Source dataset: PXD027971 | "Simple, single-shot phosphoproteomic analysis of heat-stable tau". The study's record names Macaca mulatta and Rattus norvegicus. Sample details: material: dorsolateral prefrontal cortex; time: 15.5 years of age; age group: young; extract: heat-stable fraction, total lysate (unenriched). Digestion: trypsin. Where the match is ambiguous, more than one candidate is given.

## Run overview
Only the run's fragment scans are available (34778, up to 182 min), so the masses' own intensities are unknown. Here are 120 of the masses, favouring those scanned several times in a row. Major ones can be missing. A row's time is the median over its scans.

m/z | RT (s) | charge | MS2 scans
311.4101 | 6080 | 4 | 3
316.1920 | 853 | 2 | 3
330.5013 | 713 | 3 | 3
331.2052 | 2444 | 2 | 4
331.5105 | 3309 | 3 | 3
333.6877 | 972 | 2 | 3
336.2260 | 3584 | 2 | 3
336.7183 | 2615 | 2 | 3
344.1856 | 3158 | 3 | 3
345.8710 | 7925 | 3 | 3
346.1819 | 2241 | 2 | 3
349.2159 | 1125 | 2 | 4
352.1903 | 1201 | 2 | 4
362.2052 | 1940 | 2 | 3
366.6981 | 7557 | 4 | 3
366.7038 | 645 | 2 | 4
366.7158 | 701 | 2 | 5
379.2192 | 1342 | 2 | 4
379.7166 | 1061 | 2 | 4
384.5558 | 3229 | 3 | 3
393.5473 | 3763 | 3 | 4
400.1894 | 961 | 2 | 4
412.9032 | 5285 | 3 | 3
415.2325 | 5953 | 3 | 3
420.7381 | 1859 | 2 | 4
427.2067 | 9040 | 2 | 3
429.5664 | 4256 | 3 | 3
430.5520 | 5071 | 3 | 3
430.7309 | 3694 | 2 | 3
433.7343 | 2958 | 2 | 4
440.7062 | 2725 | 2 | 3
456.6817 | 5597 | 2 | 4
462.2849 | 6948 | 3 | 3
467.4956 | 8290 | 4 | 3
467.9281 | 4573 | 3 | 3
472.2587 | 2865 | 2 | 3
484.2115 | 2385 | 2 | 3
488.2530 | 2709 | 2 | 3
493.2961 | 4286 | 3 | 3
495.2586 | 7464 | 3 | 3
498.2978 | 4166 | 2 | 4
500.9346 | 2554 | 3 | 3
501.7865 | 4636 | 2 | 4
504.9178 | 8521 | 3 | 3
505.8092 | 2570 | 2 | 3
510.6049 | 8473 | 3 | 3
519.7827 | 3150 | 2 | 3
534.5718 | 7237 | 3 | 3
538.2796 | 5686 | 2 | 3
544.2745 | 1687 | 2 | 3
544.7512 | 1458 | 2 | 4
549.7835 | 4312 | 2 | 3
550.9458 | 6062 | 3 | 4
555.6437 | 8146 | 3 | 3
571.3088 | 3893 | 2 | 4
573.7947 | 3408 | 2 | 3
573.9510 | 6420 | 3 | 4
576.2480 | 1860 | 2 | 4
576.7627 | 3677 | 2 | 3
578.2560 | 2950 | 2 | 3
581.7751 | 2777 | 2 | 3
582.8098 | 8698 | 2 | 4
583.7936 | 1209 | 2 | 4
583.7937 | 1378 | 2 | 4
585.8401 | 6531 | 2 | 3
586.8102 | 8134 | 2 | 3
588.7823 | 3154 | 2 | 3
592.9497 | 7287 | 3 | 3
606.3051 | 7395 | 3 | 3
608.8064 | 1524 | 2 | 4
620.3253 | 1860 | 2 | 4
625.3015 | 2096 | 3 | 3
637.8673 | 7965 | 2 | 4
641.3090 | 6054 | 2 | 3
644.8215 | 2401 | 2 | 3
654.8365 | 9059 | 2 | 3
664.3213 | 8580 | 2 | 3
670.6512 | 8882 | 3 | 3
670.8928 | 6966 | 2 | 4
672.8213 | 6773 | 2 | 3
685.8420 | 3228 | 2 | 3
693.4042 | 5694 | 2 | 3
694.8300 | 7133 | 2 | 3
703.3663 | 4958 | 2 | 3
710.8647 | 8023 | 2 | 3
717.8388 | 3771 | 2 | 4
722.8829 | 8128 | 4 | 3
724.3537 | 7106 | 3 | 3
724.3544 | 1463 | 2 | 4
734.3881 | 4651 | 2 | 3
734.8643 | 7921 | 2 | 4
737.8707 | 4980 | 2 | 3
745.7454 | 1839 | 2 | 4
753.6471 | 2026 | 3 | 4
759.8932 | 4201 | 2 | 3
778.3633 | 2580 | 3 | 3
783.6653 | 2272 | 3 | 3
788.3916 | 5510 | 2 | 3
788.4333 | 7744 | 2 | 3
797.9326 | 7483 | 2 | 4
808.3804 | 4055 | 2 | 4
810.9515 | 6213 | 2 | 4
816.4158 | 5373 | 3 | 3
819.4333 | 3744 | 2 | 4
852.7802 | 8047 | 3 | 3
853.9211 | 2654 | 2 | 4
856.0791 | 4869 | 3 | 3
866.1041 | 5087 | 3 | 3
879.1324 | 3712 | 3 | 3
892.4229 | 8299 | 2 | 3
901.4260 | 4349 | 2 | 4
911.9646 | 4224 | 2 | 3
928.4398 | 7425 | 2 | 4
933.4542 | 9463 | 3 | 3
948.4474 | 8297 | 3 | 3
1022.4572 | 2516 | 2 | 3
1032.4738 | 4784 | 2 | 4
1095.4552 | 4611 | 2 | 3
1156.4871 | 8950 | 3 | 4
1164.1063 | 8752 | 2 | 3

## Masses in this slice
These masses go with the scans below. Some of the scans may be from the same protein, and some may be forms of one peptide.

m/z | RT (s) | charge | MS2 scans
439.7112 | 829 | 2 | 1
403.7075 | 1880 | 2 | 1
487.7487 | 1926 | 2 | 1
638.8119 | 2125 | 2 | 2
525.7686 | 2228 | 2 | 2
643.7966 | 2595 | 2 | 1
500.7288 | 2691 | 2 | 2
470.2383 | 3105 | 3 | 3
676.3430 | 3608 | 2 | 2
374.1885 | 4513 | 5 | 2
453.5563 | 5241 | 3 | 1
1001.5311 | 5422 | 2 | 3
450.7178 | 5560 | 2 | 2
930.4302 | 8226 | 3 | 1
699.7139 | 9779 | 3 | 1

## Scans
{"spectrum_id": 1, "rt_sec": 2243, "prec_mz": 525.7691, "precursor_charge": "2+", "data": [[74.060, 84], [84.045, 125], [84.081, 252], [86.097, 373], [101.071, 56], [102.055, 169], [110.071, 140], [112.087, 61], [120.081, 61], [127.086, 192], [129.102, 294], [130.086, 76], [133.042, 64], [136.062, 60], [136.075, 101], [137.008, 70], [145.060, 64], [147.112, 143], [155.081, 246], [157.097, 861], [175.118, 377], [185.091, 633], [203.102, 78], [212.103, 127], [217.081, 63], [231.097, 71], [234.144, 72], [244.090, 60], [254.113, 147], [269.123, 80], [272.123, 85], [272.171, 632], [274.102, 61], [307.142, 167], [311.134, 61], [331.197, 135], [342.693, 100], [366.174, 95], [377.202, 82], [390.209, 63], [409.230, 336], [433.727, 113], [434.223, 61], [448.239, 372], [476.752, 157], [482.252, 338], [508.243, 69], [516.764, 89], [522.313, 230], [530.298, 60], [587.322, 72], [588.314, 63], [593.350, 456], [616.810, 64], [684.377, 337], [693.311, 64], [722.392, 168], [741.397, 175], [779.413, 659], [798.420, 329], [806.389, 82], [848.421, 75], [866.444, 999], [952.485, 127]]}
Suggested sequence: SPSGEALHPR - 0.99
Source protein: Alpha-2-HS-glycoprotein (AHSG, F6WRS6)
What each peak is:
  84.045 immonium E-H2O
  86.097 immonium L/I
  102.055 immonium E
  110.071 immonium H
  112.087 immonium R-NH3
  145.060 internal SG
  157.097 a2
  175.118 y1
  185.091 b2
  254.113 b3-H2O
  272.123 b3
  272.171 y2
  274.102 internal SGE
  311.134 b4-H2O
  390.209 y7++
  409.230 y3
  433.727 y8++
  482.252 y9++
  516.764 prec-H2O++
  522.313 y4
  593.350 y5
  722.392 y6
  779.413 y7
  866.444 y8

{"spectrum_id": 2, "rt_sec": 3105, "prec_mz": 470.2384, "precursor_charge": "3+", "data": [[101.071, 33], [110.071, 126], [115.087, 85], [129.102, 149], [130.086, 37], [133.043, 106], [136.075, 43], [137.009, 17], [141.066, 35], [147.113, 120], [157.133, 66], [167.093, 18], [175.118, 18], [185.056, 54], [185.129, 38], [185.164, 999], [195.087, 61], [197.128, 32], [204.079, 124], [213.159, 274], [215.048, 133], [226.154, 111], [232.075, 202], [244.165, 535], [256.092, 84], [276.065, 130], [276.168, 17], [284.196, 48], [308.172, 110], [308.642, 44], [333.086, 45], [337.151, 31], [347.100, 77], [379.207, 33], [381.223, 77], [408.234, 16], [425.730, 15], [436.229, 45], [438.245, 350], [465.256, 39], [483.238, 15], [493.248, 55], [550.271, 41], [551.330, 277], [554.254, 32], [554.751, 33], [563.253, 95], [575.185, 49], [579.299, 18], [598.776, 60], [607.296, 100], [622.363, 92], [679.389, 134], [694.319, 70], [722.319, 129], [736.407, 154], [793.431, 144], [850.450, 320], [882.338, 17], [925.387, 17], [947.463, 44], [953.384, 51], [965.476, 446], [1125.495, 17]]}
Suggested sequence: VIAC(cam)DGGGGALGHPK - 0.99
Source protein: NADH dehydrogenase [ubiquinone] iron-sulfur protein 6, mitochondrial (EGK_16330, A0A8J8XJQ3)
What each peak is:
  110.071 immonium H
  129.102 y1-H2O
  130.086 y1-NH3
  133.043 immonium C(cam)
  147.113 y1
  157.133 internal IA-CO
  167.093 internal GH-CO
  185.129 internal IA
  185.164 a2
  195.087 internal GH
  204.079 internal AC(cam)-CO
  213.159 b2
  226.154 y2-H2O
  232.075 internal AC(cam)
  244.165 y2
  276.065 internal C(cam)D
  276.168 y5++
  284.196 b3
  308.172 internal LGH
  333.086 internal C(cam)DG
  347.100 internal AC(cam)D
  379.207 internal ALGH
  381.223 y3
  425.730 y10++
  438.245 y4
  483.238 y11++
  551.330 y5
  554.254 y12-H2O++
  554.751 y12-H2O++ iso1
  563.253 y12++
  598.776 y13++
  622.363 y6
  679.389 y7
  736.407 y8
  793.431 y9
  850.450 y10
  947.463 y11-H2O
  965.476 y11

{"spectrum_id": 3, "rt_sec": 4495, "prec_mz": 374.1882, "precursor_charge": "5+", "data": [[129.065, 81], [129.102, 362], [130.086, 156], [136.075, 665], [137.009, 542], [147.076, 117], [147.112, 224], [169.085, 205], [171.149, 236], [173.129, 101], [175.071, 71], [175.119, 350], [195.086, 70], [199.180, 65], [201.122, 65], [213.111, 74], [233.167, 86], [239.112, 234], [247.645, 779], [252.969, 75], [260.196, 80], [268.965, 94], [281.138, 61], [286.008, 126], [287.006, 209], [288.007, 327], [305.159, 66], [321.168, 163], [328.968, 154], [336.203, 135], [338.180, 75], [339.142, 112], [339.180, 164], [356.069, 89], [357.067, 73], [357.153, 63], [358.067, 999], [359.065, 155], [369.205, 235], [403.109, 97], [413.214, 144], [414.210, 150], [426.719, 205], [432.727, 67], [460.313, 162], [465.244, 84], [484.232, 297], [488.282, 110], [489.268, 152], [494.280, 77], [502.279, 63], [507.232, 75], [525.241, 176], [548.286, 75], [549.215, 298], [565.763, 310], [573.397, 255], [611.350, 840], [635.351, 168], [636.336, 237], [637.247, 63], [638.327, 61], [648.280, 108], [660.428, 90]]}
Suggested sequence: ITHTGQVYDDKDYRR - 0.99
Source protein: NADH dehydrogenase [ubiquinone] iron-sulfur protein 6, mitochondrial (EGK_16330, A0A8J8XJQ3)
What each peak is:
  136.075 immonium Y
  175.119 y1
  247.645 y3++
  305.159 y4++
  369.205 b7++
  426.719 y6++
  484.232 y7++
  494.280 y3
  565.763 b10++
  638.327 b6

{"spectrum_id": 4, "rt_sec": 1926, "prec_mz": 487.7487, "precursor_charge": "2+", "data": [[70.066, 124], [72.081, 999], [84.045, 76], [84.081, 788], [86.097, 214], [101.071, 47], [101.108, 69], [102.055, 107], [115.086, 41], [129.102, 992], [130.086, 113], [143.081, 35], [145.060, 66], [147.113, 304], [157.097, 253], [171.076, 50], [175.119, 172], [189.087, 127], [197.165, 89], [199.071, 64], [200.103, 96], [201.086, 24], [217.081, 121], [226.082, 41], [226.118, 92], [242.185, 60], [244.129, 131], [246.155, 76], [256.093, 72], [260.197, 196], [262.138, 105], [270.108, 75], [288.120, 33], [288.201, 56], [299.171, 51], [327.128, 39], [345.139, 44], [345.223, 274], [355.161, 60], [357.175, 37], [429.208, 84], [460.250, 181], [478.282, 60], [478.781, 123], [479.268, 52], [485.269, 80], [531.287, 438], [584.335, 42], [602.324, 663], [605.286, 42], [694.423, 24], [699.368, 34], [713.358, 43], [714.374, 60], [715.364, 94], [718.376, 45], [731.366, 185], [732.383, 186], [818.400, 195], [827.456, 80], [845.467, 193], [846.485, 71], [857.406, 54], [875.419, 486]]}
Suggested sequence: VGSEAADVAR - 0.99
Source protein: A-kinase anchor protein 5 (AKAP5, H9EXM2)
What each peak is:
  72.081 immonium V
  84.045 immonium E-H2O
  102.055 immonium E
  115.086 internal AA-CO
  129.102 a2
  143.081 internal AA
  145.060 internal GS
  157.097 b2
  175.119 y1
  189.087 internal SE-CO
  199.071 internal SE-H2O
  201.086 internal EA
  217.081 internal SE
  226.118 b3-H2O
  244.129 b3
  246.155 y2
  270.108 internal SEA-H2O
  288.120 internal SEA
  345.139 internal GSEA
  345.223 y3
  355.161 b4-H2O
  357.175 internal AADV
  429.208 y9-H2O++
  460.250 y4
  531.287 y5
  602.324 y6
  713.358 y7-H2O
  731.366 y7
  818.400 y8
  857.406 y9-H2O
  875.419 y9
Further peaks fit a co-eluting peptide: KLQDKVDK [z=2] - y1 147.113, b2 242.185, y2 262.138, b4 485.269, y6 732.383, b7 827.456, y7 845.467

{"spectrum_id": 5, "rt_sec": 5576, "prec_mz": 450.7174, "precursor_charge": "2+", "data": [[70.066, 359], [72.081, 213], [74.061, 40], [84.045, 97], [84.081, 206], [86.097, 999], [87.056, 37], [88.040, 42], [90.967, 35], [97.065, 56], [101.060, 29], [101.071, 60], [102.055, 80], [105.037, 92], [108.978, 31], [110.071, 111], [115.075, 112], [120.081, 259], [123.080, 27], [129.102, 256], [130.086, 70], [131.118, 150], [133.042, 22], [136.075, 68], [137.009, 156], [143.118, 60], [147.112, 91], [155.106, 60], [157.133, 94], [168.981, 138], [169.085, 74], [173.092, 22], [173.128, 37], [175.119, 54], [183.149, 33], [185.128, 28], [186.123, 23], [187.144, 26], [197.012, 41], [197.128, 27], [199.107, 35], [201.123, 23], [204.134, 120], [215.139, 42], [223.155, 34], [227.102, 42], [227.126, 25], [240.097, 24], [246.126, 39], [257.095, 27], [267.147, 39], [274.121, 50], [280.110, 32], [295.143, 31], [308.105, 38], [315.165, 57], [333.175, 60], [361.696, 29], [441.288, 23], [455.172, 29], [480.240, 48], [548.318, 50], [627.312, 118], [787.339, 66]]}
Suggested sequence: no peptide assigned

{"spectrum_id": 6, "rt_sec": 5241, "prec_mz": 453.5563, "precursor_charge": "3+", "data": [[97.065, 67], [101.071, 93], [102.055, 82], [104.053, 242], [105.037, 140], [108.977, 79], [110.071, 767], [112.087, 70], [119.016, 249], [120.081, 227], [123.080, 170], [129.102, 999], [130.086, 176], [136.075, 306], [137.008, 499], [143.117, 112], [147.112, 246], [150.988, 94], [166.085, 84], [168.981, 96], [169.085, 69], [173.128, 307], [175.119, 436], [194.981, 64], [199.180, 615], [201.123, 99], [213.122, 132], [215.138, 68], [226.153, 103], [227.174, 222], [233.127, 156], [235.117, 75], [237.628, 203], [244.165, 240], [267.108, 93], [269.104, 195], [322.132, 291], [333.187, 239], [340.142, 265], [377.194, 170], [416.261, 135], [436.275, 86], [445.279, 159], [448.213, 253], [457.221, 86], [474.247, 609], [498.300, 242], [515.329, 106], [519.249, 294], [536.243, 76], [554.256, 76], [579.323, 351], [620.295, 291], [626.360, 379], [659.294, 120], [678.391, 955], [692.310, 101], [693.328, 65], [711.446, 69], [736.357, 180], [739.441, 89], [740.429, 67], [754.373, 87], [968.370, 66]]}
Suggested sequence: SIQ(deam)HSISMPAMR - 0.95
Source protein: Tumor protein D52 (TPD52, A0A5F7ZU92)
What each peak is:
  104.053 immonium M
  110.071 immonium H
  112.087 immonium R-NH3
  173.128 a2
  175.119 y1
  201.123 b2
  237.628 y4++
  377.194 y3
  457.221 y4-NH3
  474.247 y4
  536.243 b5-H2O
  554.256 b5
  736.357 b7-H2O
  754.373 b7

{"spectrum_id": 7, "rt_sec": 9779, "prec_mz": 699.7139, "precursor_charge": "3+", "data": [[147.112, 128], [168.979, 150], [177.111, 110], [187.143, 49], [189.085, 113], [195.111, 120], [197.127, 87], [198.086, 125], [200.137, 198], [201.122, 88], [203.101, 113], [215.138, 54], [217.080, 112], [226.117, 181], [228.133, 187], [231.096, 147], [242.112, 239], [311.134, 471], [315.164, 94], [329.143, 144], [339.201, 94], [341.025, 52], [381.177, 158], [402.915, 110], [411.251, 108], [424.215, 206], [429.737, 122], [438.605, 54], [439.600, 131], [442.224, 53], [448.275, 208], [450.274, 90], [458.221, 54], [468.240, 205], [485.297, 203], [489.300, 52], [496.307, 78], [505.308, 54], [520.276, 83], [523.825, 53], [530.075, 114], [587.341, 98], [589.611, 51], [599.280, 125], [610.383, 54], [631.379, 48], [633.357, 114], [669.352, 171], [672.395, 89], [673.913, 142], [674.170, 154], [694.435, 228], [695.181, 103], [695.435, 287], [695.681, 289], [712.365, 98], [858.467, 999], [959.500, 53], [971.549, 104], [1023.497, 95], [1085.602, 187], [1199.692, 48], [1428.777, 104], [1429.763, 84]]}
Suggested sequence: (ac)-AQSINITELNLPQLEMLK - 0.99
Source protein: Prefoldin subunit 5 (PFDN5, F7HTC8)
What each peak is:
  147.112 y1
  242.112 b2
  311.134 b3-H2O
  315.164 internal SIN
  329.143 b3
  339.201 internal LPQ
  424.215 b4-H2O
  429.737 y7++
  442.224 b4
  458.221 internal NITE
  468.240 internal PQLE
  520.276 y4
  599.280 internal PQLEM
  633.357 y5
  669.352 b6
  712.365 internal PQLEML
  858.467 y7
  971.549 y8
  1085.602 y9
  1428.777 y12

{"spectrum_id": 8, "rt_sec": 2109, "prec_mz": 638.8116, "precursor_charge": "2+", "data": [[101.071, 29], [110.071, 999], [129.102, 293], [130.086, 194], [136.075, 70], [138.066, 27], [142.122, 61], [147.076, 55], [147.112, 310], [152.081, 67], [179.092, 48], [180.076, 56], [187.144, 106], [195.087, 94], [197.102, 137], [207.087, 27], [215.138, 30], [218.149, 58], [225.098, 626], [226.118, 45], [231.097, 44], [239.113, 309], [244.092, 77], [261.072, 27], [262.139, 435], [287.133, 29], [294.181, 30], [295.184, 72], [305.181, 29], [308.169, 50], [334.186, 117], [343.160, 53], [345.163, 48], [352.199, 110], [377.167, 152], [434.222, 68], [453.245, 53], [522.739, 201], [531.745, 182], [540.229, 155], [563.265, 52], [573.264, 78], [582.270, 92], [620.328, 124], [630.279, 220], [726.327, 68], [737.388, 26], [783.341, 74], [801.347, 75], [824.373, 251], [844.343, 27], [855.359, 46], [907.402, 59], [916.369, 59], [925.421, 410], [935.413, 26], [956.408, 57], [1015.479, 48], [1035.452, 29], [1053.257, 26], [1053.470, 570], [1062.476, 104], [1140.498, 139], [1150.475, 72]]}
Suggested sequence: ITHTGQVYDDK - 0.99
Source protein: NADH dehydrogenase [ubiquinone] iron-sulfur protein 6, mitochondrial (EGK_16330, A0A8J8XJQ3)
What each peak is:
  101.071 immonium Q
  110.071 immonium H
  129.102 y1-H2O
  130.086 y1-NH3
  136.075 immonium Y
  147.112 y1
  187.144 a2
  215.138 b2
  239.113 internal TH
  262.139 y2
  287.133 internal TGQ
  334.186 b3-H2O
  352.199 b3
  377.167 y3
  453.245 b4
  522.739 y9-H2O++
  531.745 y9++
  540.229 y4
  573.264 y10-H2O++
  582.270 y10++
  737.388 b7
  824.373 y7
  907.402 y8-H2O
  925.421 y8
  1015.479 b9
  1062.476 y9
Further peaks fit a co-eluting peptide: HSPTEYEESAK [z=2] - y2 218.149, b2 225.098, y3 305.181, y4 434.222, y5 563.265, y6 726.327, b7 844.343, y9 1053.470, y10 1140.498

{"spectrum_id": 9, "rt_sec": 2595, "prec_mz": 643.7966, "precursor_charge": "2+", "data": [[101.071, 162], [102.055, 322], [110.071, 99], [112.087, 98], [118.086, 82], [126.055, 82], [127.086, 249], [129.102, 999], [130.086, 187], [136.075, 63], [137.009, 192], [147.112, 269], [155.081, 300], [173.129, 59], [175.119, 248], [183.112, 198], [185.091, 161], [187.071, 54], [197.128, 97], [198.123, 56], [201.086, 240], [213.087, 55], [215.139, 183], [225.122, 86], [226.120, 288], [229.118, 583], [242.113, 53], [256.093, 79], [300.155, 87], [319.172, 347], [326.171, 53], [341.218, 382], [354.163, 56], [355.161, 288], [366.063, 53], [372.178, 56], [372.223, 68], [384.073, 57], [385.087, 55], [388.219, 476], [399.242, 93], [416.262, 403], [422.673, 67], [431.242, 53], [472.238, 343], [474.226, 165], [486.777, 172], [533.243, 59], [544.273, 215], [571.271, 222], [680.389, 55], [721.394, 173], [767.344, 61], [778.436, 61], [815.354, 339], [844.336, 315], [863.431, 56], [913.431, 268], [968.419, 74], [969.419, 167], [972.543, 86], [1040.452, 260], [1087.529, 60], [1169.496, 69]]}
Suggested sequence: NKGSSPEDPGAEV - 0.90
Source protein: U5 small nuclear ribonucleoprotein TSSC4 (TSSC4, F6Q7U7)
What each peak is:
  102.055 immonium E
  118.086 y1
  226.120 b2-NH3
  229.118 y2-H2O
  300.155 y3-H2O
  355.161 internal PGAE
  472.238 y5
  474.226 b5
  571.271 b6
  815.354 b8
  969.419 b10
  1040.452 b11
  1169.496 b12

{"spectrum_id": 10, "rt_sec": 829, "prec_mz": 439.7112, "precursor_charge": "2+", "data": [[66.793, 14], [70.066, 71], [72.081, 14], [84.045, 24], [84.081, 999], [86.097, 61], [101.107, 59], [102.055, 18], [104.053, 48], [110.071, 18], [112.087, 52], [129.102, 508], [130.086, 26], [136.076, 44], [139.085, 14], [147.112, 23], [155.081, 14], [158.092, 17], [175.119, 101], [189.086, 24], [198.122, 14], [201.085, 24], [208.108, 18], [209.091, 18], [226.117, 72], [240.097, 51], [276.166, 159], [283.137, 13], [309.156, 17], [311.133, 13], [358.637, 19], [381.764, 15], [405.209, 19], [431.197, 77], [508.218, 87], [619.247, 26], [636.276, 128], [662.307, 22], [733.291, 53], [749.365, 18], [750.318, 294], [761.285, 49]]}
Suggested sequence: KNQPPS(ph)K - 0.98
Source protein: Interferon-stimulated 20 kDa exonuclease-like 2 (Isg20l2, Q6AXU3, Rattus norvegicus)
What each peak is:
  70.066 immonium P
  84.045 immonium Q-NH3
  84.081 immonium K-NH3
  101.107 a1
  129.102 y1-H2O
  130.086 y1-NH3
  147.112 y1
  226.117 b2-NH3
  431.197 prec-NH3++
  508.218 y4
  619.247 y5-NH3
  636.276 y5
  733.291 y6-NH3
  750.318 y6

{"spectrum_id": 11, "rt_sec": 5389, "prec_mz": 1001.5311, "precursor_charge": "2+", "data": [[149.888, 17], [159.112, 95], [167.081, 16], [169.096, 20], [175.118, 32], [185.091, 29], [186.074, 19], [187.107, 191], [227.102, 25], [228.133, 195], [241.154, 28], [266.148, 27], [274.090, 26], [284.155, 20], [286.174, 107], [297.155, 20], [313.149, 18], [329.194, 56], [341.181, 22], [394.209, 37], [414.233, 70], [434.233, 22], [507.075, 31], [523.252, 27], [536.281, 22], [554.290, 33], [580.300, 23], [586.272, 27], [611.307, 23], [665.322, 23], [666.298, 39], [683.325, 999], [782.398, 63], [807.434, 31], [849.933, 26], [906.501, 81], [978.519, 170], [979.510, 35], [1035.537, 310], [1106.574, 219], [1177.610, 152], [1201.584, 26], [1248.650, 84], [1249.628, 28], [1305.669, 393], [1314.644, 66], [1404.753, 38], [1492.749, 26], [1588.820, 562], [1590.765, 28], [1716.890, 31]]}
Suggested sequence: SVVQPSVGAAAGPVVPPC(cam)PGR - 0.99
Source protein: Alpha-2-HS-glycoprotein (AHSG, F6WRS6)
What each peak is:
  159.112 a2
  167.081 internal PS-H2O
  169.096 b2-H2O
  175.118 y1
  185.091 internal PS
  187.107 b2
  228.133 internal VQ
  286.174 b3
  297.155 internal AAGP
  313.149 internal QPS
  329.194 y3
  341.181 internal PSVG
  414.233 b4
  580.300 b6-H2O
  586.272 y5
  666.298 y6-NH3
  683.325 y6
  782.398 y7
  807.434 b9-H2O
  849.933 y18-H2O++
  978.519 y9
  1035.537 y10
  1106.574 y11
  1177.610 y12
  1248.650 y13
  1305.669 y14
  1404.753 y15
  1588.820 y17
  1716.890 y18

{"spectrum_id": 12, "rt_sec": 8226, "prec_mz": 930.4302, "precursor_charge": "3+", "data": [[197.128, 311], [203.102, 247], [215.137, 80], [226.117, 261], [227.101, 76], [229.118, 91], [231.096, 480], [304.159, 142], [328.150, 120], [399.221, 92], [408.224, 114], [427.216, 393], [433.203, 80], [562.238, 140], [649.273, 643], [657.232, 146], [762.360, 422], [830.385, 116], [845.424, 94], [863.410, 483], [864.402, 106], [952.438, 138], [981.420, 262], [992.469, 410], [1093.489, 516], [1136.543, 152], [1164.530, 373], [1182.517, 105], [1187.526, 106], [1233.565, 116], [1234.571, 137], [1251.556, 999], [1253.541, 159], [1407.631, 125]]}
Suggested sequence: TEPVPEEGEDVAATISATETLSEEER - 0.99
Source protein: Tumor protein D52 (TPD52, A0A5F7ZU92)
What each peak is:
  197.128 internal PV
  203.102 a2
  215.137 internal TI
  227.101 internal EP
  231.096 b2
  304.159 y2
  328.150 b3
  399.221 a4
  427.216 b4
  433.203 y3
  562.238 y4
  649.273 y5
  657.232 internal PEEGED
  762.360 y6
  845.424 y16-NH3++
  863.410 y7
  992.469 y8
  1093.489 y9
  1164.530 y10
  1182.517 b11
  1233.565 y11-H2O
  1234.571 y11-H2O iso1
  1251.556 y11
  1253.541 b12
  1407.631 b14-H2O

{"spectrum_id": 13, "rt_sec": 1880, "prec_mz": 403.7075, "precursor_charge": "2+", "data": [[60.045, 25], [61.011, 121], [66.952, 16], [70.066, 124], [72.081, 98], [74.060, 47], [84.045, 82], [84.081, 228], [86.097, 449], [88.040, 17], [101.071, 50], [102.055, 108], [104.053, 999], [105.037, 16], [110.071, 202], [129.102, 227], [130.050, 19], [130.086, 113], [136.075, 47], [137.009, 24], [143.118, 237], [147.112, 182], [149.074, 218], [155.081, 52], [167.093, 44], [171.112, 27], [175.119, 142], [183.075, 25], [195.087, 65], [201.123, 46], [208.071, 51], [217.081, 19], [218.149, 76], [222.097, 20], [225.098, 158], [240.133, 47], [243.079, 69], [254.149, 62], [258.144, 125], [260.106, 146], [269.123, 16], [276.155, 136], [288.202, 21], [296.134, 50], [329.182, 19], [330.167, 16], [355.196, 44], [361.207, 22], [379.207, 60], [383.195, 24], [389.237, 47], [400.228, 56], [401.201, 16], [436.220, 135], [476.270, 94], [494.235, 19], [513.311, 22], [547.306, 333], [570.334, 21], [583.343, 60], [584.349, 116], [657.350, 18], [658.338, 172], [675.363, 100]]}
Suggested sequence: MQASIEK - 0.99
Source protein: Nucleophosmin (NPM1, F7AWJ2)
What each peak is:
  60.045 immonium S
  84.045 immonium E-H2O
  84.081 immonium K-NH3
  86.097 immonium L/I
  101.071 immonium Q
  102.055 immonium E
  104.053 immonium M
  129.102 y1-H2O
  130.086 y1-NH3
  147.112 y1
  201.123 internal SI
  243.079 b2-NH3
  258.144 y2-H2O
  260.106 b2
  276.155 y2
  329.182 y6-H2O++
  330.167 internal SIE
  389.237 y3
  401.201 internal ASIE
  476.270 y4
  547.306 y5
  657.350 y6-H2O
  658.338 y6-NH3
  675.363 y6

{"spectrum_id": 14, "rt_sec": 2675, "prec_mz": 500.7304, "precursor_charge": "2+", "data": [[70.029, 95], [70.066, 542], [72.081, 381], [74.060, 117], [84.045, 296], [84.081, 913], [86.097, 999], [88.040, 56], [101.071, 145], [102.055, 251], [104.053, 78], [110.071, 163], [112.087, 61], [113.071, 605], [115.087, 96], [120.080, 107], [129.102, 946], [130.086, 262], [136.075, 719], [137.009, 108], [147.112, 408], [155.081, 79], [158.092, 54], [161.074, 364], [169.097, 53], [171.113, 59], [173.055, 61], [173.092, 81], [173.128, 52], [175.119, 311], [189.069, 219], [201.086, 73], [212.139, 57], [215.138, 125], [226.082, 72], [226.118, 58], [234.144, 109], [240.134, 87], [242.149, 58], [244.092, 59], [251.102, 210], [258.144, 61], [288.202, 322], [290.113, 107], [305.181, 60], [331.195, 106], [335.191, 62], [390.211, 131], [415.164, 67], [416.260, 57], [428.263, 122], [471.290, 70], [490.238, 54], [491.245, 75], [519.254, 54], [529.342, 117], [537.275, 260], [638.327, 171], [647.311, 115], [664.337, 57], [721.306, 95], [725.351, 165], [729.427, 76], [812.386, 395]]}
Suggested sequence: GMSSTFSQR - 0.99
Source protein: U5 small nuclear ribonucleoprotein TSSC4 (TSSC4, F6Q7U7)
What each peak is:
  74.060 immonium T
  84.045 immonium Q-NH3
  101.071 immonium Q
  104.053 immonium M
  112.087 immonium R-NH3
  120.080 immonium F
  158.092 y1-NH3
  161.074 a2
  175.119 y1
  189.069 b2
  390.211 y3
  537.275 y4
  638.327 y5
  725.351 y6
  812.386 y7

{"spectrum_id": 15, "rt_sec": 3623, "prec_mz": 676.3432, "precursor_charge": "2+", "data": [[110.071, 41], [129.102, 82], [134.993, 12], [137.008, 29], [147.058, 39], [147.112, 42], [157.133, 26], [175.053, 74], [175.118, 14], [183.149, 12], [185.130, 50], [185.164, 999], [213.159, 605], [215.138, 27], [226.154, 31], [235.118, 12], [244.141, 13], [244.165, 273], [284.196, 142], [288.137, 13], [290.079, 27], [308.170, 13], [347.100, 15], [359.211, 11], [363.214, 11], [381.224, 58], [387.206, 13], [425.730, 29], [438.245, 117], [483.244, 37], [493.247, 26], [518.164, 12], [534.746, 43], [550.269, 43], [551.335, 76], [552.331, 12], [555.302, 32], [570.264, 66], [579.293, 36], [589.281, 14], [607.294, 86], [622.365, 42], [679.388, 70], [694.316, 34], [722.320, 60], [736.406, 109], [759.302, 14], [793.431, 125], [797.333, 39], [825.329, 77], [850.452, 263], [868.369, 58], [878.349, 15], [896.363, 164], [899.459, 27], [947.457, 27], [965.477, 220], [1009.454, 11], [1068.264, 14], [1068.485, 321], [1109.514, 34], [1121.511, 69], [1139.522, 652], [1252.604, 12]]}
Compared with scan 2, this peptide measures about 57.02 Da lighter. The peaks in common include that scan's y6, y7, y8, y9, y10, y10++, y11 and y11++. Shifted by that mass, divided by the ion's charge: that scan's y12++ to 534.746, y13++ to 570.264.
Suggested sequence: VIACDGGGGALGHPK - 0.99
Source protein: NADH dehydrogenase [ubiquinone] iron-sulfur protein 6, mitochondrial (EGK_16330, A0A8J8XJQ3)
What each peak is:
  110.071 immonium H
  129.102 y1-H2O
  147.058 internal AC-CO
  147.112 y1
  157.133 internal IA-CO
  175.053 internal AC
  185.130 internal IA
  185.164 a2
  213.159 b2
  226.154 y2-H2O
  235.118 internal HP
  244.165 y2
  284.196 b3
  288.137 internal IAC
  290.079 internal ACD
  308.170 internal LGH
  347.100 internal ACDG
  359.211 a4
  363.214 y3-H2O
  381.224 y3
  387.206 b4
  425.730 y10++
  438.245 y4
  483.244 y11++
  534.746 y12++
  570.264 y13++
  622.365 y6
  679.388 y7
  736.406 y8
  793.431 y9
  850.452 y10
  965.477 y11
  1068.485 y12
  1121.511 y13-H2O
  1139.522 y13
  1252.604 y14

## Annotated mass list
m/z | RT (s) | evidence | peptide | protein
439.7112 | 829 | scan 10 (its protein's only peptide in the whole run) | KNQPPS(ph)K | Isg20l2 (rests on one peptide)
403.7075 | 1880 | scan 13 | MQASIEK | NPM1
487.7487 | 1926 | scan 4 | VGSEAADVAR | AKAP5
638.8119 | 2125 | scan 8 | ITHTGQVYDDK | NADH dehydrogenase [ubiquinone] iron-sulfur protein 6, mitochondrial (A0A8J8XJQ3)
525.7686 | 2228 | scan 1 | SPSGEALHPR | AHSG
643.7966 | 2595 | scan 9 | NKGSSPEDPGAEV | TSSC4
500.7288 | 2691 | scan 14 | GMSSTFSQR | TSSC4
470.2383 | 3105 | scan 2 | VIAC(cam)DGGGGALGHPK | NADH dehydrogenase [ubiquinone] iron-sulfur protein 6, mitochondrial (A0A8J8XJQ3)
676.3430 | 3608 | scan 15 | VIACDGGGGALGHPK | NADH dehydrogenase [ubiquinone] iron-sulfur protein 6, mitochondrial (A0A8J8XJQ3)
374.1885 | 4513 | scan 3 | ITHTGQVYDDKDYRR | NADH dehydrogenase [ubiquinone] iron-sulfur protein 6, mitochondrial (A0A8J8XJQ3)
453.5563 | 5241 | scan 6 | SIQ(deam)HSISMPAMR | TPD52
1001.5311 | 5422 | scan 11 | SVVQPSVGAAAGPVVPPC(cam)PGR | AHSG
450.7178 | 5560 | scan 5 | unknown | -
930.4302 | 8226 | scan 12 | TEPVPEEGEDVAATISATETLSEEER | TPD52
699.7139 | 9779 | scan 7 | (ac)-AQSINITELNLPQLEMLK | PFDN5

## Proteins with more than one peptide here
- Scans 1 and 11: 2 peptides of Alpha-2-HS-glycoprotein (AHSG, F6WRS6). These scans cover residues 317-326 and 330-350 of its 356 residues.
- Scans 2, 3, 8 and 15: 3 peptides of NADH dehydrogenase [ubiquinone] iron-sulfur protein 6, mitochondrial (EGK_16330, A0A8J8XJQ3). These scans cover residues 39-53 and 84-98 of its 124 residues.
- Scans 6 and 12: 2 peptides of Tumor protein D52 (TPD52, A0A5F7ZU92). These scans cover residues 164-189 and 294-305 of its 360 residues.
- Scans 9 and 14: 2 peptides of U5 small nuclear ribonucleoprotein TSSC4 (TSSC4, F6Q7U7). These scans cover residues 84-92 and 317-329 of its 329 residues.